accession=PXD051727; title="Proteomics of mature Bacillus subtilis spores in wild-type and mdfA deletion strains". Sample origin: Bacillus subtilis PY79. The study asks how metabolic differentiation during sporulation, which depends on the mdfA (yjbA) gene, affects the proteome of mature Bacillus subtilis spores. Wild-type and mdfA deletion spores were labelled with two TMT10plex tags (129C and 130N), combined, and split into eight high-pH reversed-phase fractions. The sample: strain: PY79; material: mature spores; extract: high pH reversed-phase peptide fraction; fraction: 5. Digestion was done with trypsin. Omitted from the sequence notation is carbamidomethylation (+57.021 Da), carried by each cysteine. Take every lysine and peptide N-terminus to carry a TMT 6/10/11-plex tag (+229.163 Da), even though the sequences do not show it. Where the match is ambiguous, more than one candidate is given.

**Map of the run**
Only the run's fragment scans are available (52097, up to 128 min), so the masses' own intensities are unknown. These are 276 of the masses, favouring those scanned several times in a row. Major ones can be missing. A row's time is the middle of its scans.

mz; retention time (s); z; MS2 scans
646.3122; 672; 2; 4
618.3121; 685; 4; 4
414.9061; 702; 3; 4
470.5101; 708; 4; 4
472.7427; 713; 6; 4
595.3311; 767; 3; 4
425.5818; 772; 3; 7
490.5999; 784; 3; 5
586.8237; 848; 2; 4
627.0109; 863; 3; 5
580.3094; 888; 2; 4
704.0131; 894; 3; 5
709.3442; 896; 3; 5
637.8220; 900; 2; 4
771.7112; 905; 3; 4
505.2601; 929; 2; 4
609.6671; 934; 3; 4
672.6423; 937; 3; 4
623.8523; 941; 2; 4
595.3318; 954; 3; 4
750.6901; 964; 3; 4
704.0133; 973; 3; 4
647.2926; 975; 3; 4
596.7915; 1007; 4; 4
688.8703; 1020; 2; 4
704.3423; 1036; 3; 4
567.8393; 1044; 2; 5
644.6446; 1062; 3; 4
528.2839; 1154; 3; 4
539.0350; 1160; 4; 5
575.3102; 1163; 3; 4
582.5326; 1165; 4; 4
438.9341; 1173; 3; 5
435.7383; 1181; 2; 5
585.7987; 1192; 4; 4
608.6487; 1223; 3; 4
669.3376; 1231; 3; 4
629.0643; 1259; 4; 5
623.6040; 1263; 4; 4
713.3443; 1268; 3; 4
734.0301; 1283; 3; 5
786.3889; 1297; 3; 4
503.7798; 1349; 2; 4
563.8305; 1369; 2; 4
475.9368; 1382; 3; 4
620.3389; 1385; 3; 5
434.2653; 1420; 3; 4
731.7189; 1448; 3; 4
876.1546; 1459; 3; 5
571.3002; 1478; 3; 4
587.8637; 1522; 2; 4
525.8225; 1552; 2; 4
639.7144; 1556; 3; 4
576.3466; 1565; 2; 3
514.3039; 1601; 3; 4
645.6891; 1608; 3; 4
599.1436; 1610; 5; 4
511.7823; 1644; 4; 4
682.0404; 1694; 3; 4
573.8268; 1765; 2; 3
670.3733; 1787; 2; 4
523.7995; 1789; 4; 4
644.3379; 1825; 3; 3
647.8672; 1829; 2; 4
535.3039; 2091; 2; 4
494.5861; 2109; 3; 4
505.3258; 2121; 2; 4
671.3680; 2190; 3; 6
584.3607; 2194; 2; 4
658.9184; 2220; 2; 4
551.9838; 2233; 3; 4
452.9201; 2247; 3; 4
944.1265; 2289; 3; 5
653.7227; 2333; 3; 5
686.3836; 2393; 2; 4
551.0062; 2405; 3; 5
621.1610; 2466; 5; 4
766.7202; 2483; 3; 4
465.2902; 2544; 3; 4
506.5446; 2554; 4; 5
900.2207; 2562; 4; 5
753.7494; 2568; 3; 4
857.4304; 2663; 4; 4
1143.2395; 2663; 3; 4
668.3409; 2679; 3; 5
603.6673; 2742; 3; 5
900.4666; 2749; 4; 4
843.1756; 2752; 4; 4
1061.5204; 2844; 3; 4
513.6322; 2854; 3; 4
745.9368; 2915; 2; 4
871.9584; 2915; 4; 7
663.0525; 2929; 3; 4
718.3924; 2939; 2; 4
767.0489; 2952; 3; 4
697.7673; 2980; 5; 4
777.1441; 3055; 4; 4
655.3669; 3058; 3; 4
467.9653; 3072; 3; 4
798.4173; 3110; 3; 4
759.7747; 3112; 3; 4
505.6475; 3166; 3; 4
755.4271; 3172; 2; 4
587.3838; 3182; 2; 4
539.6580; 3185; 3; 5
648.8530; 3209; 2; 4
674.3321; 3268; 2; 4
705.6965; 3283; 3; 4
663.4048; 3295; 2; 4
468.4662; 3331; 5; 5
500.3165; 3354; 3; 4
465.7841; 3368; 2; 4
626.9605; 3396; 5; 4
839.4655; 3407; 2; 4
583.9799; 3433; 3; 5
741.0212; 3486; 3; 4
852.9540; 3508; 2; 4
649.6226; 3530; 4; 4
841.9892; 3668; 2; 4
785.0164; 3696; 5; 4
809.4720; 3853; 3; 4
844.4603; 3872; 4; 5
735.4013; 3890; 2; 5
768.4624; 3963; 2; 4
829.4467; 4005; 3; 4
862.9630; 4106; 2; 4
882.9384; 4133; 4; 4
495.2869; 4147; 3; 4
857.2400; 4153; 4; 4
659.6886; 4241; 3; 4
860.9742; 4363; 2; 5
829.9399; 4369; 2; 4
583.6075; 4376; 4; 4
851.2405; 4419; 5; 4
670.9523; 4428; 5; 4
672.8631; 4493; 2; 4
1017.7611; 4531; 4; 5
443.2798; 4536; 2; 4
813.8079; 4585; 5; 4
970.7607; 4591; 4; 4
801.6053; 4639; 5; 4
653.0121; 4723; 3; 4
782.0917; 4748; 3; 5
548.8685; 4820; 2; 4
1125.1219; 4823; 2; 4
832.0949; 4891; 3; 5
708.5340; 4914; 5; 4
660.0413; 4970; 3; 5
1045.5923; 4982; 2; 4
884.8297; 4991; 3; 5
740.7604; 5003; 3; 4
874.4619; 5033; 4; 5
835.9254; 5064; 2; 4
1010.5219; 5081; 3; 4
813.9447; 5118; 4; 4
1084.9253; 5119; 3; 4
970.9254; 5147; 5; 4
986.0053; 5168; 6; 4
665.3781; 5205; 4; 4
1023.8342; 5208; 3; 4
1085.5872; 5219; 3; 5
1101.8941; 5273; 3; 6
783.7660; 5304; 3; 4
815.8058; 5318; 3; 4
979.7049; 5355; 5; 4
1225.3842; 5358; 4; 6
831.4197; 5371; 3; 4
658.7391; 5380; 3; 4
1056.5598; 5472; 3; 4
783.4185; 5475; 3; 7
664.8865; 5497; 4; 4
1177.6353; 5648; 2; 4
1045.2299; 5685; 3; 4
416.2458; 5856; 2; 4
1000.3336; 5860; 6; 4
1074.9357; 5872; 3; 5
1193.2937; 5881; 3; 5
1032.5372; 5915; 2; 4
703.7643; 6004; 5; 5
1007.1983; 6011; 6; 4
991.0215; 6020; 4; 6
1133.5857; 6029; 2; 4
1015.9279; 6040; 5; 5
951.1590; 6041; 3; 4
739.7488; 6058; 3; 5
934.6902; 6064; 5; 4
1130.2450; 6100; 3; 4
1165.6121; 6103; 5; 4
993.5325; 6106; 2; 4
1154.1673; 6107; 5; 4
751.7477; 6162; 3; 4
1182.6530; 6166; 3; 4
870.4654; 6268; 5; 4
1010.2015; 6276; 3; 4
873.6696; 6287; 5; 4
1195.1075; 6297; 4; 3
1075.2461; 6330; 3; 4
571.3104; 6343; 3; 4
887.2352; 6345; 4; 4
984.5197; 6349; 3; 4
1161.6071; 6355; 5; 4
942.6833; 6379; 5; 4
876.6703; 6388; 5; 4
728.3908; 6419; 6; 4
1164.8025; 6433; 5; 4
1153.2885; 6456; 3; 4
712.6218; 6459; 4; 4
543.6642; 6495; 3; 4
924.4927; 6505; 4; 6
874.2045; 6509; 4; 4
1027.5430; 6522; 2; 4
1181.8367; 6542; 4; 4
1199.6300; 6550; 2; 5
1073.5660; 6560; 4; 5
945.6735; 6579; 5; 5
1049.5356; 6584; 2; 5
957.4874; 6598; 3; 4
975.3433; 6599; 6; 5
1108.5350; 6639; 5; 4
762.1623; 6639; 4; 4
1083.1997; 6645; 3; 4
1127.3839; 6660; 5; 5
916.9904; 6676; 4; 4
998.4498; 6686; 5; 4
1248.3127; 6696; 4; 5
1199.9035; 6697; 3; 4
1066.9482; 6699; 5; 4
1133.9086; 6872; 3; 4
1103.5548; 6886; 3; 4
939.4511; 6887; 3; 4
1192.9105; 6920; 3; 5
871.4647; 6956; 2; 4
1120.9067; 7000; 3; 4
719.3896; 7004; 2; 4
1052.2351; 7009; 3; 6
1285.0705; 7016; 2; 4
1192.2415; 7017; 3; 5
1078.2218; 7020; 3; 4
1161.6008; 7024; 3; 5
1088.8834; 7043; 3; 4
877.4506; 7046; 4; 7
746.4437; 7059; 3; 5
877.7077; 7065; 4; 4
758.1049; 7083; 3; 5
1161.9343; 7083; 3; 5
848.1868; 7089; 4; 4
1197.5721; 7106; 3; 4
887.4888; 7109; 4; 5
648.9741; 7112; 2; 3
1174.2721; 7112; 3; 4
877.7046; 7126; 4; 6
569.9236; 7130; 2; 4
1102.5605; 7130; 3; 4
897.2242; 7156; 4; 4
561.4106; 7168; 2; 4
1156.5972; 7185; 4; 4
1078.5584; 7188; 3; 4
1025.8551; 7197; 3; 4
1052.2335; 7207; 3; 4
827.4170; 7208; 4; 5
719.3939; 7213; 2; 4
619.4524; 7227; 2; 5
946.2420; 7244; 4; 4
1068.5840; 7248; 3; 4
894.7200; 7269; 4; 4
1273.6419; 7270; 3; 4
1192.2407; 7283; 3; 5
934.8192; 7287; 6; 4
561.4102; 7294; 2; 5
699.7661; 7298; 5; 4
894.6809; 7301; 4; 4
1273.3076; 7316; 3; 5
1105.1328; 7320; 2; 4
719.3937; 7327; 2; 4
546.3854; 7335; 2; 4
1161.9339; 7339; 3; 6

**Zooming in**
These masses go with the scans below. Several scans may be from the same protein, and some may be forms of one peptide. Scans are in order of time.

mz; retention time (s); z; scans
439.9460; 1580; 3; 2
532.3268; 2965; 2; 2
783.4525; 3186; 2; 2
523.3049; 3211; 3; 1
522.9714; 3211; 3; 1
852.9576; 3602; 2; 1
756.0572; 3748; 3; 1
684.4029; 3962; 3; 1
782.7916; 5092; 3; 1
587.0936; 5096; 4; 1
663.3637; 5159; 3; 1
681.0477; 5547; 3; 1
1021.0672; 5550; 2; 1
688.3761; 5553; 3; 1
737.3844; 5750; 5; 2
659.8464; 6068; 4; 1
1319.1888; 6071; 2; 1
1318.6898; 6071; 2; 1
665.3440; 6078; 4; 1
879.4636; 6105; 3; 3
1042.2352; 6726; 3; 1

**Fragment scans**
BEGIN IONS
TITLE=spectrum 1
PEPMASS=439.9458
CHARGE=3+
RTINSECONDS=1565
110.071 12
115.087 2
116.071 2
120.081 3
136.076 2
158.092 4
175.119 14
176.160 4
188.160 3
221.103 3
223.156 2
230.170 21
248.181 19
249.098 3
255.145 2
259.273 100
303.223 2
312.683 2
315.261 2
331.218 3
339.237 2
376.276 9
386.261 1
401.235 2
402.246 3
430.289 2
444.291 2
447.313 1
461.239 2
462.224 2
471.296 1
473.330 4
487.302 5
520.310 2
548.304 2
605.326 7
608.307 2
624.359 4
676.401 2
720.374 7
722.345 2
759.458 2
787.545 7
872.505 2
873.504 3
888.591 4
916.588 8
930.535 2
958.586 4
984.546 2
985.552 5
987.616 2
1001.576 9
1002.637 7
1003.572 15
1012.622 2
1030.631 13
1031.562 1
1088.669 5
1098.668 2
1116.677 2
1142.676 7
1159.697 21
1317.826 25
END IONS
Proposed peptide: TVKENLR
Probability correct: 90%
Could also be: none in contention
From: Surfactin synthase subunit 2 (srfAB, Q04747)
Assigned peaks: precursor (1317.826), whole tag (230.170), y1 (175.119), b5 (1030.631), b4 (916.588), b3 (787.545), a5 (1002.637), a4 (888.591), y1-NH3 (158.092), y3 (402.246), b1 (331.218), y6 (987.616), b2 (430.289), b5-H2O (1012.622), a1 (303.223)

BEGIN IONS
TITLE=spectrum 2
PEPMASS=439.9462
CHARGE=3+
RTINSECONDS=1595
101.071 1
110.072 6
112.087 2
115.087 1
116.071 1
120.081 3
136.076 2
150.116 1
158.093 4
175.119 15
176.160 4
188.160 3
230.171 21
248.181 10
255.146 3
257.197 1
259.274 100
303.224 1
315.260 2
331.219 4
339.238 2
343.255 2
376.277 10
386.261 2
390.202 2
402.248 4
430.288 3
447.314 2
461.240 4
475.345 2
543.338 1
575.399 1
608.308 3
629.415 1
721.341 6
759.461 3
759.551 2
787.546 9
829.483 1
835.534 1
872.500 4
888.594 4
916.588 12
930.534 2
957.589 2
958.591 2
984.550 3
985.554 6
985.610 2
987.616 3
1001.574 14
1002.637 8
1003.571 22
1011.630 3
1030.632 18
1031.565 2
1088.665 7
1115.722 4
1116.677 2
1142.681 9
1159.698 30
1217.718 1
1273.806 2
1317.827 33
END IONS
Same precursor as scan 1. Recurring here: that scan's b1, b2, b3, b4, b5, y1, y3 and y6.
Proposed peptide: TVKENLR
Probability correct: 98%
Could also be: none in contention
From: Surfactin synthase subunit 2 (srfAB, Q04747)
Assigned peaks: precursor (1317.827), whole tag (230.171), b5 (1030.632), y1 (175.119), b4 (916.588), b3 (787.546), a5 (1002.637), a4 (888.594), y3 (402.248), b1 (331.219), y1-NH3 (158.093), b2 (430.288), y6 (987.616), a3 (759.551), R-NH3 immonium (112.087), a1 (303.224)

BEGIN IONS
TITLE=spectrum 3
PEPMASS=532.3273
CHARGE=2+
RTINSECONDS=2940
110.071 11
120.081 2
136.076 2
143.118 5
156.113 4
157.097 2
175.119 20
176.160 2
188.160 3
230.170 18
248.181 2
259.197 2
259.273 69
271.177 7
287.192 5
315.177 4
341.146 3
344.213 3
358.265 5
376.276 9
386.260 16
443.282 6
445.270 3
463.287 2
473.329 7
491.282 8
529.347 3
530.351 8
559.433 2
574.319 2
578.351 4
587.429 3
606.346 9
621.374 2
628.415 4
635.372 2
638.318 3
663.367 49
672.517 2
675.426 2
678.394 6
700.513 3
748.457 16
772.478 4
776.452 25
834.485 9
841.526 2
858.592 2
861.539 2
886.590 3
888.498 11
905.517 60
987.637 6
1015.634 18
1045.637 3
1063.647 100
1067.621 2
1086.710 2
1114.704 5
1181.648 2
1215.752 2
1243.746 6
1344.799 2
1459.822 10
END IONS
Proposed peptide: GVGYGILR
Probability correct: 99%
Could also be: none in contention
From: Surfactin synthase subunit 2 (srfAB, Q04747) (or a close relative)
Assigned peaks: precursor (1063.647), b5 (663.367), b6 (776.452), y1 (175.119), whole tag (230.170), a6 (748.457), b2 (386.260), b4 (606.346), y2-NH3 (271.177), b3 (443.282), y6 (678.394), b1 (287.192), a2 (358.265), a4 (578.351), Y immonium (136.076), a5 (635.372), a1 (259.197), y5 (621.374)
Probably co-isolated: KIWEVETDHGPK, charge 4, m/z 532.31; its peaks: y1 (376.276), y2 (473.329), y3 (530.351), b2 (700.513), b3 (886.590), b4 (1015.634), b5 (1114.704), b6 (1243.746), b7 (1344.799), b8 (1459.822)

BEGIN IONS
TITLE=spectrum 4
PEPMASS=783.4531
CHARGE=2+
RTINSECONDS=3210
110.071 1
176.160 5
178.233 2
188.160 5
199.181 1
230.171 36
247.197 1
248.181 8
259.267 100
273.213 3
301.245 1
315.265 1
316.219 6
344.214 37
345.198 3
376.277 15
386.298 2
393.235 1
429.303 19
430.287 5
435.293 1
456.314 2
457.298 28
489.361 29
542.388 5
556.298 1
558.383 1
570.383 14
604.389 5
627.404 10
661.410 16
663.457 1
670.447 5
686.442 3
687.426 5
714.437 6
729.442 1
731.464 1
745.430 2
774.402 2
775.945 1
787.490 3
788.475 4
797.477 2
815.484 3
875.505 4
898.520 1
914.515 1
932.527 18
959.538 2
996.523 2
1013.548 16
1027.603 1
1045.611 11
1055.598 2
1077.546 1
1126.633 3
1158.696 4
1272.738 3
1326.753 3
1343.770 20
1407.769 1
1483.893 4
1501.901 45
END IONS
Proposed peptide: NIIGSTM(ox)DLK
Probability correct: 99%
Could also be: none in contention
From: ATP synthase subunit a (atpB, P37813)
Assigned peaks: b1 (344.214), whole tag (230.171), y2 (489.361), b2 (457.298), a2 (429.303), y7-CH4SO (932.527), b8-CH4SO (1013.548), y1 (376.277), b3 (570.383), y8-CH4SO (1045.611), b4 (627.404), a1 (316.219), b5 (714.437), a3 (542.388), y3 (604.389), y4-CH4SO (687.426), y5-CH4SO (788.475), y6-CH4SO (875.505), y9-CH4SO (1158.696), a6 (787.490), b6 (815.484), a5 (686.442), b9-CH4SO (1126.633), y7 (996.523), b6-H2O (797.477), b7-CH4SO (898.520), b8 (1077.546)

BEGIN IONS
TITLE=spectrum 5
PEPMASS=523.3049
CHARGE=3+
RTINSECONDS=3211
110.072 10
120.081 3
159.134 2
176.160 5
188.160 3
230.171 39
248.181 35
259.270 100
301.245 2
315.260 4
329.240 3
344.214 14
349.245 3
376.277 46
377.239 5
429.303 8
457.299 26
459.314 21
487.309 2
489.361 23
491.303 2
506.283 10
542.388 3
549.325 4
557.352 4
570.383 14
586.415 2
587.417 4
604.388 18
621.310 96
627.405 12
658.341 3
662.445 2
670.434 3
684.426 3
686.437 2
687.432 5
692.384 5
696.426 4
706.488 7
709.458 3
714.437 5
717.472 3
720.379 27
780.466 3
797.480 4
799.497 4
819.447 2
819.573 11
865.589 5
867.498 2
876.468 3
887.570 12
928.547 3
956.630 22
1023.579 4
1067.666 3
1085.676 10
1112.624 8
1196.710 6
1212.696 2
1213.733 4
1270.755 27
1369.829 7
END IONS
Proposed peptide: NIIGSTM(ox)DLK picked at isotope +2
Probability correct: 99%
Could also be: none in contention
From: ATP synthase subunit a (atpB, P37813)
Assigned peaks: y1 (376.277), whole tag (230.171), b2 (457.299), y2 (489.361), y3 (604.388), b1 (344.214), b3 (570.383), b4 (627.405), a2 (429.303), b5 (714.437), b5-H2O (696.426), b6-H2O (797.480), a3 (542.388), a5 (686.437)

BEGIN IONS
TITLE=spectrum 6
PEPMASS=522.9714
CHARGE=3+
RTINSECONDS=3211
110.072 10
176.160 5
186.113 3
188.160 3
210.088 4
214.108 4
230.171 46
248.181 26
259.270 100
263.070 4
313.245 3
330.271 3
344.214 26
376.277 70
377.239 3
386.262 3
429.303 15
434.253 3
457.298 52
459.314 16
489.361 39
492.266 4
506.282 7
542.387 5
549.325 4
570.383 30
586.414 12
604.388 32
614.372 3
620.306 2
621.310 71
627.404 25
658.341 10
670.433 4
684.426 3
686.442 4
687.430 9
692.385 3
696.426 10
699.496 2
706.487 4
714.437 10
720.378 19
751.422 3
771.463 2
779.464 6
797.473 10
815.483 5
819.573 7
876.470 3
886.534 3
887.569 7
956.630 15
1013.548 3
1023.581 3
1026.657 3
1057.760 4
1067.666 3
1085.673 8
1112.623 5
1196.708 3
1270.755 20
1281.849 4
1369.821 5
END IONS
Proposed peptide: NIIGSTM(ox)DLK picked at isotope +1
Probability correct: 99%
Could also be: none in contention
From: ATP synthase subunit a (atpB, P37813)
Assigned peaks: y1 (376.277), b2 (457.298), whole tag (230.171), y2 (489.361), y3 (604.388), b3 (570.383), b1 (344.214), b4 (627.404), a2 (429.303), b5-H2O (696.426), b6-H2O (797.473), b5 (714.437), y4-CH4SO (687.430), b6 (815.483), a3 (542.387), a5 (686.442), internal-M(ox)D (263.070), y4 (751.422), b8-CH4SO (1013.548)

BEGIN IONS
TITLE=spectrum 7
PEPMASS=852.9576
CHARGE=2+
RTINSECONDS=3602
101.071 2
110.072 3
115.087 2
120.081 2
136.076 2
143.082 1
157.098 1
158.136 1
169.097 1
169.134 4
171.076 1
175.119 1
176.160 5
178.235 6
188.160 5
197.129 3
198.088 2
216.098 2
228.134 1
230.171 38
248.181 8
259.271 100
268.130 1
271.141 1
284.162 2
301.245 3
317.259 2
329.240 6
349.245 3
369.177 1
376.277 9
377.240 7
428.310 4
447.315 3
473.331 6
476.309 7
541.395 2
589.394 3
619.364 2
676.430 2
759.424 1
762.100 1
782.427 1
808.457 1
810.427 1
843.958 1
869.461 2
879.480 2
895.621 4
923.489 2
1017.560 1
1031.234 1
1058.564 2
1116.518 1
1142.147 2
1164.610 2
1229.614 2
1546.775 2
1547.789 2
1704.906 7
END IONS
Proposed peptide: FVLSCSYNEK
Probability correct: 99%
Could also be: none in contention
From: Surfactin synthase subunit 2 (srfAB, Q04747)
Assigned peaks: whole tag (230.171), y1 (376.277), precursor (1704.906), b1 (377.240), b2 (476.309), a1 (349.245), b3 (589.394), Y immonium (136.076), y3 (619.364), y8 (1229.614), b6 (923.489), b4 (676.430), y5 (869.461), F immonium (120.081), y7 (1116.518), precursor-H2O^2+ (843.958), y4 (782.427)

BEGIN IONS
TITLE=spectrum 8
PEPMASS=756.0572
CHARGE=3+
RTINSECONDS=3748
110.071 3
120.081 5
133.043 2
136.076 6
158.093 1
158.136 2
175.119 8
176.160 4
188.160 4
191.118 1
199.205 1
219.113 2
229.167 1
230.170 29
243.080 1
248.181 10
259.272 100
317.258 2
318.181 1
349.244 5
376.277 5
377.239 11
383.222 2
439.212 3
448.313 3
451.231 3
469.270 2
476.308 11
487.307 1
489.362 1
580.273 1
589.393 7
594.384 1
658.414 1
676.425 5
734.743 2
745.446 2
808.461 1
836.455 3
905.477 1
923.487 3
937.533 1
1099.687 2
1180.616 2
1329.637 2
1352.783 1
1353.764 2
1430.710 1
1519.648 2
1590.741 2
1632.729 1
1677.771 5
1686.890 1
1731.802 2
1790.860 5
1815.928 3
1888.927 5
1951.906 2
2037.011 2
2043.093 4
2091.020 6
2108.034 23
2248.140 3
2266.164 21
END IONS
Compared with scan 7, this peptide measures about 561.25 Da heavier. Shared peaks include scan 7's b1, b2, b3, b4 and b6. Shifted by that mass: that scan's y1 to 937.533 (y5 here), y3 to 1180.616 (y7 here), y5 to 1430.710 (y9 here), y7 to 1677.771 (y11 here), y8 to 1790.860 (y12 here).
Proposed peptide: FVLSCSYNEKEFER
Probability correct: 99%
Could also be: none in contention
From: Surfactin synthase subunit 2 (srfAB, Q04747)
Assigned peaks: whole tag (230.170), precursor (2266.164), b1 (377.239), b2 (476.308), y1 (175.119), b3 (589.393), Y immonium (136.076), a1 (349.244), y12 (1790.860), y11 (1677.771), F immonium (120.081), b4 (676.425), y3 (451.231), b6 (923.487), b11 (1815.928), b5 (836.455), a2 (448.313), y10 (1590.741), b9 (1329.637), y7 (1180.616), y5^2+ (469.270), C(cam) immonium (133.043), a5 (808.461), y4 (580.273), b4-H2O (658.414), y9 (1430.710), b6-H2O (905.477), y1-NH3 (158.093), b10 (1686.890), y5 (937.533)

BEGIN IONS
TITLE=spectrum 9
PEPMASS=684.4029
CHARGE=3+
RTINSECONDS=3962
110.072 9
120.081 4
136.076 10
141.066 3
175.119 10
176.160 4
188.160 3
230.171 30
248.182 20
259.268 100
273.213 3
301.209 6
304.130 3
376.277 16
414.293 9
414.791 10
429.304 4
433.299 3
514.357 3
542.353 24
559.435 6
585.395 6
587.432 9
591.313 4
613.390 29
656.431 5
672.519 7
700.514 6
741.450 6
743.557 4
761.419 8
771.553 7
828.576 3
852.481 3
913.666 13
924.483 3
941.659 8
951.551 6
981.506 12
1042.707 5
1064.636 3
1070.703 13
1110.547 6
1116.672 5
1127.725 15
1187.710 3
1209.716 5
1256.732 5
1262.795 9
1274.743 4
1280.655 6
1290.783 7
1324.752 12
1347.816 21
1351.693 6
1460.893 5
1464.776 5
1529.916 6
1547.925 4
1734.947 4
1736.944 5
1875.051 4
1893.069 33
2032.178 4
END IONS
Proposed peptide: KIAGLEGYGLSISER
Probability correct: 99%
Could also be: none in contention
From: Riboflavin biosynthesis protein RibBA (ribBA, P17620)
Assigned peaks: whole tag (230.171), b9 (1347.816), b7 (1127.725), b6 (1070.703), a5 (913.666), y9 (981.506), b4^2+ (414.791), y1 (175.119), Y immonium (136.076), b1 (587.432), a8 (1262.795), y7 (761.419), b5 (941.659), a2 (672.519), b3 (771.553), b8 (1290.783), y10 (1110.547), y12 (1280.655), y13 (1351.693), b11-H2O (1529.916), b2 (700.514), a1 (559.435), y14 (1464.776), b10 (1460.893), a6 (1042.707), a3 (743.557), y5 (591.313), b11 (1547.925), y8 (924.483), b4 (828.576)

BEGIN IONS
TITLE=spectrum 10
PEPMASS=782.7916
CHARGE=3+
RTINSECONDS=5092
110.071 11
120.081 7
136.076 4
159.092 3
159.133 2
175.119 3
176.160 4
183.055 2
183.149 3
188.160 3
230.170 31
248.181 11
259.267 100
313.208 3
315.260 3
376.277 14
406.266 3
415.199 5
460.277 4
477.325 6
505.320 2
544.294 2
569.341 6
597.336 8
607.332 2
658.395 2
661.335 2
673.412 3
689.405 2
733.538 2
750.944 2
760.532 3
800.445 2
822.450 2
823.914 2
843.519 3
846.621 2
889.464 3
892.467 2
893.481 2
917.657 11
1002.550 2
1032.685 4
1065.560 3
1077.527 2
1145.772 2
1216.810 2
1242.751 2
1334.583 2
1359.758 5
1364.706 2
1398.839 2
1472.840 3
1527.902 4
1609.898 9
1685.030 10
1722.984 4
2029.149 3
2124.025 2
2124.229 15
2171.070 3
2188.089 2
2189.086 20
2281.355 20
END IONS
Proposed peptide: M(ox)FHPIEEALDALKK picked at isotope +1
Probability correct: 99%
Could also be: none in contention
From: Riboflavin biosynthesis protein RibBA (ribBA, P17620)
Assigned peaks: whole tag (230.170), y1 (376.277), y4 (917.657), H immonium (110.071), y11 (1685.030), b3-CH4SO (597.336), F immonium (120.081), b2-CH4SO (460.277), y5 (1032.685), b7-CH4SO (1065.560), y2 (733.538), y3 (846.621), b3 (661.335), y7 (1216.810), b10-CH4SO (1364.706), y6 (1145.772)

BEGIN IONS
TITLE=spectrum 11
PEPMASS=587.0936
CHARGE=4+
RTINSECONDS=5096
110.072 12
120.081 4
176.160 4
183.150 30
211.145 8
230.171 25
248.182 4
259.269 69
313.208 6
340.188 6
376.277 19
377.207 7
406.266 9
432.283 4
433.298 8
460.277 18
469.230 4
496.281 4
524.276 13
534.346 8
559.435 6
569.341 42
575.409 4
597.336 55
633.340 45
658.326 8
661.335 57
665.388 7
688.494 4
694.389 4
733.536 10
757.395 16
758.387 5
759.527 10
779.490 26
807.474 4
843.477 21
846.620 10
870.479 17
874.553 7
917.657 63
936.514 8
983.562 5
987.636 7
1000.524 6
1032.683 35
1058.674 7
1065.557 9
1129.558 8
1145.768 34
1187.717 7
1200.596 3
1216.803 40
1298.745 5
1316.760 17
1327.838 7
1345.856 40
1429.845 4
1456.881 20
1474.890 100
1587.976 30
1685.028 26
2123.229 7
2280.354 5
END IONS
Proposed peptide: M(ox)FHPIEEALDALKK
Probability correct: 99%
Could also be: none in contention
From: Riboflavin biosynthesis protein RibBA (ribBA, P17620)
Assigned peaks: y9 (1474.890), y4 (917.657), b3 (661.335), b3-CH4SO (597.336), a3 (633.340), y8 (1345.856), y7 (1216.803), y5 (1032.683), y6 (1145.768), y10 (1587.976), internal-PI-CO (183.150), y11 (1685.028), whole tag (230.171), y9-H2O (1456.881), y1 (376.277), b2-CH4SO (460.277), b2 (524.276), H immonium (110.072), y3 (846.620), y2 (733.536), b7-CH4SO (1065.557), b6-CH4SO (936.514), b7 (1129.558), internal-PI (211.145), y8-H2O (1327.838), b1 (377.207), b6 (1000.524), internal-PIE (340.188), b4 (758.387), b5-CH4SO (807.474), F immonium (120.081), internal-PIEE (469.230), a2 (496.281), b4-CH4SO (694.389), b8 (1200.596)
Probably co-isolated: TDPDVIILMTGK, charge 3, m/z 587.68; its peaks: y2 (433.298), y3 (534.346), b4 (658.326), y4 (665.388), b5 (757.395), b6 (870.479), b7 (983.562)

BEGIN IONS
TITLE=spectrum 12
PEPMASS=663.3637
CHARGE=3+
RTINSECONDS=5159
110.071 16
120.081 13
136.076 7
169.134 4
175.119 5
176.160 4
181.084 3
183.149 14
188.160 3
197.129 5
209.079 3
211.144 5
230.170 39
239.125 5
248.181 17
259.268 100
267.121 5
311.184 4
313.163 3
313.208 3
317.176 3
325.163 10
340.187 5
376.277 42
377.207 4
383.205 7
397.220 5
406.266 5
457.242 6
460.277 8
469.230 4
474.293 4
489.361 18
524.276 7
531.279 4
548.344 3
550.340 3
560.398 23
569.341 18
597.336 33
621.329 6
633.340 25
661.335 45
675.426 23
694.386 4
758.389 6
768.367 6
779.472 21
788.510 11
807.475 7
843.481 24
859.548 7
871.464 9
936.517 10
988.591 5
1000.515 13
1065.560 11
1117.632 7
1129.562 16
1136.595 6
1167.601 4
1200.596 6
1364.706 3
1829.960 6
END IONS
Relative to scan 11, this peptide measures about 357.28 Da lighter. Shared peaks include that scan's b1, b2, b3, b4, b6, b7, b8 and y1. Moved by the same mass: scan 11's y6 to 788.510 (y5 here), y8 to 988.591 (y7 here), y9 to 1117.632 (y8 here).
Proposed peptide: M(ox)FHPIEEALDALK
Probability correct: 90%
Could also be: none in contention
From: Riboflavin biosynthesis protein RibBA (ribBA, P17620)
Assigned peaks: b3 (661.335), y1 (376.277), whole tag (230.170), b3-CH4SO (597.336), a3 (633.340), a5 (843.481), y3 (560.398), y4 (675.426), y2 (489.361), H immonium (110.071), b7 (1129.562), F immonium (120.081), b6 (1000.515), b7-CH4SO (1065.560), y5 (788.510), b6-CH4SO (936.517), b5 (871.464), b2-CH4SO (460.277), y8 (1117.632), y6 (859.548), b5-CH4SO (807.475), b2 (524.276), b4 (758.389), b8 (1200.596), b8-CH4SO (1136.595), internal-PIE (340.187), y7 (988.591), b1 (377.207), b4-CH4SO (694.386), internal-PIEE (469.230), b10-CH4SO (1364.706)

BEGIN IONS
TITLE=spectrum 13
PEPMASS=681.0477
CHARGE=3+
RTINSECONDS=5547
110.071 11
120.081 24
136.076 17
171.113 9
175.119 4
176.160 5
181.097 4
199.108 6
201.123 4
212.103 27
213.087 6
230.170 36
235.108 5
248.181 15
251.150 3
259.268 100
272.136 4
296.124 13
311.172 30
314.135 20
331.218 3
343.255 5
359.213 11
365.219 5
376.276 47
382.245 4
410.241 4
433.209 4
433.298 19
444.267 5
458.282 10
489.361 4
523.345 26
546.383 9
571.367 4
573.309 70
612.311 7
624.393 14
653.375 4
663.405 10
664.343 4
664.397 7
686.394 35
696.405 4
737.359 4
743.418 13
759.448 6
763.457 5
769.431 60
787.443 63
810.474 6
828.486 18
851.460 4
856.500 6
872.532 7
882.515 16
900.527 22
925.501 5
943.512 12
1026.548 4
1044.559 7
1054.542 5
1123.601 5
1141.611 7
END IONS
Proposed peptide: EVDITLPTDFGTFK
Probability correct: 99%
Could also be: none in contention
From: Riboflavin biosynthesis protein RibBA (ribBA, P17620)
Assigned peaks: b3 (573.309), b5 (787.443), b5-H2O (769.431), y1 (376.276), whole tag (230.170), b4 (686.394), y2 (523.345), F immonium (120.081), b6 (900.527), internal-PTD (314.135), y5 (828.486), b6-H2O (882.515), y3 (624.393), internal-PTD-H2O (296.124), y6 (943.512), b1 (359.213), y4-H2O (663.405), b2 (458.282), internal-PT-CO (171.113), y8 (1141.611), a6 (872.532), y7 (1044.559), a5 (759.448), y5-H2O (810.474), internal-PT (199.108), y8-H2O (1123.601), y6-H2O (925.501), y7-H2O (1026.548), internal-PT-H2O (181.097), a1 (331.218)

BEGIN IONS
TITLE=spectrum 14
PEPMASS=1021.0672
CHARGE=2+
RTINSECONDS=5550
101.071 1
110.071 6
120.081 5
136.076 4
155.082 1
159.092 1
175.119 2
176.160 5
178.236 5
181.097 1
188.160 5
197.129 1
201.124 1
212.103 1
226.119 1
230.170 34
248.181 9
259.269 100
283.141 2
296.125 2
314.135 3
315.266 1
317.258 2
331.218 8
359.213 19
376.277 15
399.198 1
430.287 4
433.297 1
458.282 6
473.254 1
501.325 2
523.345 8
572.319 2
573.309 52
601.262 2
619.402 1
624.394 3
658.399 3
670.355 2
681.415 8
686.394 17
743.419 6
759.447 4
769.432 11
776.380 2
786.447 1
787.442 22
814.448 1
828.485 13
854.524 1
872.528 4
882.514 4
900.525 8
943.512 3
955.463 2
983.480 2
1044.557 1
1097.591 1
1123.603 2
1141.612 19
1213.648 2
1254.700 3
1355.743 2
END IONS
The same neutral mass as scan 13, in a different charge state and at about the same time. The peaks in common include scan 13's b6, y1, y2, y3, y5, y6, y7 and y8.
Proposed peptide: EVDITLPTDFGTFK
Probability correct: 99%
Could also be: none in contention
From: Riboflavin biosynthesis protein RibBA (ribBA, P17620)
Assigned peaks: b3 (573.309), whole tag (230.170), b5 (787.442), y8 (1141.612), b1 (359.213), b4 (686.394), y1 (376.277), y5 (828.485), b5-H2O (769.432), b6 (900.525), a1 (331.218), y4 (681.415), y2 (523.345), b2 (458.282), F immonium (120.081), a6 (872.528), b6-H2O (882.514), a5 (759.447), a2 (430.287), internal-PTD (314.135), y6 (943.512), a4 (658.399), y3 (624.394), y9 (1254.700), y10 (1355.743), y8-H2O (1123.603), b9 (1213.648), internal-PTD-H2O (296.125), y7 (1044.557)

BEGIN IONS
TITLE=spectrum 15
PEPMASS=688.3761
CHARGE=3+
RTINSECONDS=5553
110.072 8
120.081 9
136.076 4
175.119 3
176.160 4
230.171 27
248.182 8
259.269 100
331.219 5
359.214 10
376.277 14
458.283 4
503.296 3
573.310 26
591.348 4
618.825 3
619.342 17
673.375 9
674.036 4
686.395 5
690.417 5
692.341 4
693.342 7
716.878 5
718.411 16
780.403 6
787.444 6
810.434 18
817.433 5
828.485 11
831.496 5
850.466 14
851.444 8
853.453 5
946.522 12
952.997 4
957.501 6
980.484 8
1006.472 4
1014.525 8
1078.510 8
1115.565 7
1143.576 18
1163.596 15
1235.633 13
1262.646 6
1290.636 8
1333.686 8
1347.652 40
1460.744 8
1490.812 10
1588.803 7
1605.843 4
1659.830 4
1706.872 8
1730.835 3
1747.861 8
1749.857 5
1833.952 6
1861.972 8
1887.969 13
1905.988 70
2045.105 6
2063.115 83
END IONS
Relative to scan 13, this peptide measures about 21.99 Da heavier. Shared peaks include that scan's b1, b2, b3, b4, b5, y1 and y5. Moved by the same mass: that scan's y8 to 1163.596.
Proposed peptide: EVDITLPTDFGTFK with a sodium ion in place of a proton (+21.982 Da); the site is not settled
Probability correct: 90%
Could also be: none in contention
From: Riboflavin biosynthesis protein RibBA (ribBA, P17620)
Assigned peaks: precursor (2063.115), whole tag (230.171), b3 (573.310), y8 (1163.596), y1 (376.277), b9 (1235.633), y5 (828.485), y11 (1490.812), b1 (359.214), F immonium (120.081), y12-NH3 (1588.803), b5 (787.444), b4 (686.395), a1 (331.219), b2 (458.283), y12 (1605.843)

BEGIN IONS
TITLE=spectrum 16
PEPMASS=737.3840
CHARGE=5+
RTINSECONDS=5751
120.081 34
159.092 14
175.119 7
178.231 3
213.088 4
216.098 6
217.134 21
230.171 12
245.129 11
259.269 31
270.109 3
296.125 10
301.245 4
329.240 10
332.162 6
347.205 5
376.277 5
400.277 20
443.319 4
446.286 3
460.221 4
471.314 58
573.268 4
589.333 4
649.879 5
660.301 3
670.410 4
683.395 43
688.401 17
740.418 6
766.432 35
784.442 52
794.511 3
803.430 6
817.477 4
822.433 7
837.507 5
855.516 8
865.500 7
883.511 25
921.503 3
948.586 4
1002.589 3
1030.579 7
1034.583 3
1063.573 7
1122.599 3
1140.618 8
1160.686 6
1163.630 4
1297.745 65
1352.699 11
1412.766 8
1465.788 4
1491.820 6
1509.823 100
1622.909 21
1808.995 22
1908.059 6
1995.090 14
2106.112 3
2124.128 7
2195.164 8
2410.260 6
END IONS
Proposed peptide: no reliable match

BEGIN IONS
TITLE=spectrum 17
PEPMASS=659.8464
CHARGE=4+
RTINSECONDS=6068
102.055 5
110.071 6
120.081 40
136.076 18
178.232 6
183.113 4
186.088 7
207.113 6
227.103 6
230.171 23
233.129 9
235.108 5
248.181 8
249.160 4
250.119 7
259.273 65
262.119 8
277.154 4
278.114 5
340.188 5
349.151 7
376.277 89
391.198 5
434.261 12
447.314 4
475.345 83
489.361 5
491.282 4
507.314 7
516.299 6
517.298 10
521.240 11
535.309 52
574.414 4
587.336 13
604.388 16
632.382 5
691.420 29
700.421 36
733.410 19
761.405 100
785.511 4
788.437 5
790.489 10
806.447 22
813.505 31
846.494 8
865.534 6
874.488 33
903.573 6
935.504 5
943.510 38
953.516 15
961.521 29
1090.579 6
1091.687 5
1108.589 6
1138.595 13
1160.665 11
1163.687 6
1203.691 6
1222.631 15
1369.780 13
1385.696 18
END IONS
Proposed peptide: GFTPEISFNYLGQFDSEVK
Probability correct: 99%
Could also be: none in contention
From: Surfactin synthase subunit 2 (srfAB, Q04747)
Assigned peaks: b5 (761.405), y1 (376.277), y2 (475.345), b3 (535.309), F immonium (120.081), b7-H2O (943.510), b6 (874.488), y4 (691.420), b7 (961.521), whole tag (230.171), y5 (806.447), a5 (733.410), Y immonium (136.076), b10 (1385.696), y3 (604.388), y6 (953.516), b9 (1222.631), y8 (1138.595), b2 (434.261), b3-H2O (517.298), a6 (846.494), internal-FN (262.119), internal-GQ (186.088), internal-NY-CO (250.119), a3 (507.314), internal-SFN (349.151), internal-PE (227.103), b8-H2O (1090.579), internal-SF-CO (207.113), b8 (1108.589), internal-SF (235.108), E immonium (102.055), y5-H2O (788.437), internal-NY (278.114), y6-H2O (935.504), internal-NYL (391.198), internal-PEI (340.188), internal-YL (277.154), internal-YL-CO (249.160)

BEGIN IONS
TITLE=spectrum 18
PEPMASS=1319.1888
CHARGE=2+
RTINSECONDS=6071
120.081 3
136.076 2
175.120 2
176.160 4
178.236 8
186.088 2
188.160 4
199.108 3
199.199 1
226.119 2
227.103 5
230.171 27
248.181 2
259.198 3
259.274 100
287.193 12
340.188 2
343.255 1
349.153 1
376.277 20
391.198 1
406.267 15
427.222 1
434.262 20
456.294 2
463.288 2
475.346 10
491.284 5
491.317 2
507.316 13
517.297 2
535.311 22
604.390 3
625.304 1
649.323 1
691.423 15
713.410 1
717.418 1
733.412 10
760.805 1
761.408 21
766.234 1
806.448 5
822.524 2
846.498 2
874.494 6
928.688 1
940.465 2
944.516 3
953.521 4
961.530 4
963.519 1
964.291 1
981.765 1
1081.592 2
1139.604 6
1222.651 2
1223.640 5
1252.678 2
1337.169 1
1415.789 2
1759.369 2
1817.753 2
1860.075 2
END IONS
Proposed peptide: GFTPEISFNYLGQFDSEVK picked at isotope +1
Probability correct: 80%
Could also be: GFTPEISFNYLGQ(deam)FDSEVK (confidence 15%)
From: Surfactin synthase subunit 2 (srfAB, Q04747)
Assigned peaks for the first candidate: whole tag (230.171), b3 (535.311), b5 (761.408), y1 (376.277), b2 (434.262), a2 (406.267), y4 (691.423), a3 (507.316), b1 (287.193), a5 (733.412), y2 (475.346), b6 (874.494), y5 (806.448), internal-PE (227.103), y6 (953.521), b7 (961.530), F immonium (120.081), a1 (259.198), y3 (604.390), internal-TP (199.108), a6 (846.498), b3-H2O (517.297), internal-GQ (186.088), internal-PEI (340.188), Y immonium (136.076), internal-SFN (349.153), internal-PEIS (427.222), internal-NYL (391.198)

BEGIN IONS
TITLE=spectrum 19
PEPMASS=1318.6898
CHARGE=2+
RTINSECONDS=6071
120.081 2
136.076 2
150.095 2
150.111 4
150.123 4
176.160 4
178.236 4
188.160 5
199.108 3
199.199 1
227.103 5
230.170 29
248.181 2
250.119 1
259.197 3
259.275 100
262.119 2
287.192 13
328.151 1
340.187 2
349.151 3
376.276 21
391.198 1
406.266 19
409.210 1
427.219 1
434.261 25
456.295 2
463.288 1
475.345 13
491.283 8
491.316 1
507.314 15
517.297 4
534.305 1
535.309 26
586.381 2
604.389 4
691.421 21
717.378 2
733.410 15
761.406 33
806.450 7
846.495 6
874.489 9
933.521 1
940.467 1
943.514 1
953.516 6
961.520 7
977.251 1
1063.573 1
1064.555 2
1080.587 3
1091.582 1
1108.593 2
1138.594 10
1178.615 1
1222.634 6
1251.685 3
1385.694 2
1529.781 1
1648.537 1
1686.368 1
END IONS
Same neutral mass as scan 17, at another charge and at about the same time. The peaks in common include that scan's b10, y1, y2, y3, y4, y5, y6 and y8.
Proposed peptide: GFTPEISFNYLGQFDSEVK
Probability correct: 99%
Could also be: none in contention
From: Surfactin synthase subunit 2 (srfAB, Q04747)
Assigned peaks: b5 (761.406), whole tag (230.170), b3 (535.309), b2 (434.261), y1 (376.276), y4 (691.421), a2 (406.266), a3 (507.314), a5 (733.410), y2 (475.345), b1 (287.192), y8 (1138.594), b6 (874.489), y5 (806.450), b7 (961.520), b9 (1222.634), y6 (953.516), a6 (846.495), internal-PE (227.103), b3-H2O (517.297), y3 (604.389), internal-SFN (349.151), y9 (1251.685), internal-TP (199.108), a1 (259.197), b8 (1108.593), F immonium (120.081), b10 (1385.694), internal-PEI (340.187), internal-FN (262.119), y7-NH3 (1064.555), y3-H2O (586.381), Y immonium (136.076), b7-H2O (943.514), internal-PEIS (427.219), internal-NYL (391.198), y7-H2O (1063.573), a7 (933.521), internal-TPE (328.151)

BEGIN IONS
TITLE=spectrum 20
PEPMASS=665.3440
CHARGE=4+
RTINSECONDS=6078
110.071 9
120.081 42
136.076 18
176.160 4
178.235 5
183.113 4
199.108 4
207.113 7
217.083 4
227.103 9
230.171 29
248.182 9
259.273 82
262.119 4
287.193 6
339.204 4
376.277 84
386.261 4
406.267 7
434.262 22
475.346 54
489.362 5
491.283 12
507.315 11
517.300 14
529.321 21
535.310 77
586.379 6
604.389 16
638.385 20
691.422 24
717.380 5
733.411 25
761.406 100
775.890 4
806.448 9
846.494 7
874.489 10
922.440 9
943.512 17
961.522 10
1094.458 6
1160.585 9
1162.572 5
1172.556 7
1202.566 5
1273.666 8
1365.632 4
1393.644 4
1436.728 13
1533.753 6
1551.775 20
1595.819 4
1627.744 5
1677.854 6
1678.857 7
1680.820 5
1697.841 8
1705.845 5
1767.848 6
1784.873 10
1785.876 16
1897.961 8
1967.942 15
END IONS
Proposed peptide: no reliable match

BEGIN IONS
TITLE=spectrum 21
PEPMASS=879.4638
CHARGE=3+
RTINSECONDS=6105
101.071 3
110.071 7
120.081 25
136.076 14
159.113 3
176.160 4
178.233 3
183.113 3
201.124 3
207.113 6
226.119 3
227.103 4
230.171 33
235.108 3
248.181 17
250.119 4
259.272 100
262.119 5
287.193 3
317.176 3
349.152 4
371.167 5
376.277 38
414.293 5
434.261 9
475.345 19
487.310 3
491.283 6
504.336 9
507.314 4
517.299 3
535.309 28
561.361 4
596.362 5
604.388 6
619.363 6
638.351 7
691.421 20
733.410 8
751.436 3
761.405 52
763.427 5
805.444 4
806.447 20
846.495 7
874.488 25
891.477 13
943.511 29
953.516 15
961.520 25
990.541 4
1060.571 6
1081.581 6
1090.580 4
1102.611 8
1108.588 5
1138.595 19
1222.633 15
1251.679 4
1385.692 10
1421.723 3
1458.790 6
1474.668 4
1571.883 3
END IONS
Same neutral mass as scan 19, in a different charge state. Shared peaks include that scan's y1, y2, y3, y4, y5, y6, y8 and y9.
Proposed peptide: GFTPEISFNYLGQFDSEVK
Probability correct: 99%
Could also be: none in contention
From: Surfactin synthase subunit 2 (srfAB, Q04747)
Assigned peaks: b5 (761.405), y1 (376.277), whole tag (230.171), b7-H2O (943.511), b3 (535.309), b6 (874.488), b7 (961.520), F immonium (120.081), y5 (806.447), y4 (691.421), y8 (1138.595), y2 (475.345), y6 (953.516), b9 (1222.633), Y immonium (136.076), b10 (1385.692), b2 (434.261), a5 (733.410), a6 (846.495), y3 (604.388), internal-SF-CO (207.113), y7 (1081.581), internal-FN (262.119), b8 (1108.588), a3 (507.314), internal-SFN (349.152), internal-PE (227.103), b8-H2O (1090.580), y9 (1251.679), internal-IS-H2O (183.113), Q immonium (101.071), b1 (287.193), internal-IS (201.124), internal-SF (235.108), b3-H2O (517.299)

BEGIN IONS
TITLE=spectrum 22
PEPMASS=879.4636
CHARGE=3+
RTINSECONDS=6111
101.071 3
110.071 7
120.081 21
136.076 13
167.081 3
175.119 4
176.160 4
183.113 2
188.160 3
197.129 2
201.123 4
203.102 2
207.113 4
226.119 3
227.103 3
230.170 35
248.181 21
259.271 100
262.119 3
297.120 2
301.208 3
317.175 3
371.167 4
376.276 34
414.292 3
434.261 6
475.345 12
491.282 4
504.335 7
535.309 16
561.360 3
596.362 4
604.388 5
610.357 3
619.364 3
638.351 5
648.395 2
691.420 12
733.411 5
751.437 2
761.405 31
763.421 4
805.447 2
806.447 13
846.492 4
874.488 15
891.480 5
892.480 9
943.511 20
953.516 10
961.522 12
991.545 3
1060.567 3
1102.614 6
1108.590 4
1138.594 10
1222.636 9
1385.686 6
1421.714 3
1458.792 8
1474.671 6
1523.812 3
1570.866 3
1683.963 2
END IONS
Same precursor as scan 21 and at about the same time. Shared peaks include scan 21's b10, y1, y2, y3, y4, y5, y6 and y8.
Proposed peptide: GFTPEISFNYLGQFDSEVK
Probability correct: 99%
Could also be: none in contention
From: Surfactin synthase subunit 2 (srfAB, Q04747)
Assigned peaks: whole tag (230.170), y1 (376.276), b5 (761.405), F immonium (120.081), b7-H2O (943.511), b3 (535.309), b6 (874.488), Y immonium (136.076), y5 (806.447), y4 (691.420), y2 (475.345), b7 (961.522), y6 (953.516), y8 (1138.594), b9 (1222.636), b10 (1385.686), b2 (434.261), a5 (733.411), y3 (604.388), a6 (846.492), internal-IS (201.123), b8 (1108.590), internal-FN (262.119), internal-PE (227.103), Q immonium (101.071), internal-IS-H2O (183.113)

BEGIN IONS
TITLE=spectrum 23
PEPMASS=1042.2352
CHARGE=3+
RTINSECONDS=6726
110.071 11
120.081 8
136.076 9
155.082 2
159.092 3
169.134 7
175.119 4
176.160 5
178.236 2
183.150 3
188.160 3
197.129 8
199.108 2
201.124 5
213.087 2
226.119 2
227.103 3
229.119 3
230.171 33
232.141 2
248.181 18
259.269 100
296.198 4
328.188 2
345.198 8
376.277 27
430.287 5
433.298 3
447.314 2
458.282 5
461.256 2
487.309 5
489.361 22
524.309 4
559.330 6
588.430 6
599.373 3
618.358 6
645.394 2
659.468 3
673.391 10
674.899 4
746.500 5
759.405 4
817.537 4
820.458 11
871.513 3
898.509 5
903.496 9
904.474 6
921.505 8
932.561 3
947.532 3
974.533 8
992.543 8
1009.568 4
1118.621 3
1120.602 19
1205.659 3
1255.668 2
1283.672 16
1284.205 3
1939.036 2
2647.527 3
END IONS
Proposed peptide: TVGWFTAQYPVVLDISDADASAVIK
Probability correct: 99%
Could also be: none in contention
From: Surfactin synthase subunit 2 (srfAB, Q04747)
Assigned peaks: whole tag (230.171), y1 (376.277), y2 (489.361), b8 (1120.602), b9 (1283.672), b5 (820.458), b4 (673.391), Y immonium (136.076), b6-H2O (903.496), b6 (921.505), F immonium (120.081), b7 (992.543), b7-H2O (974.533), y3 (588.430), b3 (487.309), b2 (430.287), y5 (746.500), y6 (817.537), internal-PVV (296.198), internal-PVVLD (524.309), y4 (659.468), y9 (1118.621), W immonium (159.092), y10 (1205.659), y7 (932.561), internal-VLD (328.188), a9 (1255.668), a4 (645.394)

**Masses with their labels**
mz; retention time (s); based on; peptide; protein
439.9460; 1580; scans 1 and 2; TVKENLR; srfAB
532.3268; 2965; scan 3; GVGYGILR; srfAB (or a close relative)
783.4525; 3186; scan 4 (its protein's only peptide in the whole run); NIIGSTM(ox)DLK; atpB (rests on one peptide)
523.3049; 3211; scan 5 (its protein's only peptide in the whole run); NIIGSTM(ox)DLK picked at isotope +2; atpB (rests on one peptide)
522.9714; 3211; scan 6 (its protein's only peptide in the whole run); NIIGSTM(ox)DLK picked at isotope +1; atpB (rests on one peptide)
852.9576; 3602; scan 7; FVLSCSYNEK; srfAB
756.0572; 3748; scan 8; FVLSCSYNEKEFER; srfAB
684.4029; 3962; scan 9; KIAGLEGYGLSISER; ribBA
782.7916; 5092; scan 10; M(ox)FHPIEEALDALKK picked at isotope +1; ribBA
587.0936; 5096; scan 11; M(ox)FHPIEEALDALKK; ribBA
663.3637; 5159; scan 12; M(ox)FHPIEEALDALK; ribBA
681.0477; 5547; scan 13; EVDITLPTDFGTFK; ribBA
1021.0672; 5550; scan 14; EVDITLPTDFGTFK; ribBA
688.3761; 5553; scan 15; EVDITLPTDFGTFK and a sodium ion in place of a proton (+21.982 Da), position not fixed by the fragments; ribBA
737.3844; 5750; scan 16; unlabelled; -
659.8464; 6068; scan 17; GFTPEISFNYLGQFDSEVK; srfAB
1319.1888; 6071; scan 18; GFTPEISFNYLGQFDSEVK picked at isotope +1 (uncertain); srfAB
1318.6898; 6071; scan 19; GFTPEISFNYLGQFDSEVK; srfAB
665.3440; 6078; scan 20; unlabelled; -
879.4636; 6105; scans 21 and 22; GFTPEISFNYLGQFDSEVK; srfAB
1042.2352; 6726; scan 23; TVGWFTAQYPVVLDISDADASAVIK; srfAB

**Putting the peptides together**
- Scans 1, 2, 3, 7, 8, 17, 18, 19, 21, 22 and 23: 6 peptides of Surfactin synthase subunit 2 (srfAB, Q04747). These scans cover residues 3406-3437, 3443-3450, 3460-3478 and 3514-3527 of its 3583 residues. 1 of the peptides could also come from a close relative.
- Scans 9, 10, 11, 12, 13, 14 and 15: 4 peptides of Riboflavin biosynthesis protein RibBA (ribBA, P17620). These scans cover residues 1-14, 207-220 and 356-370 of its 398 residues.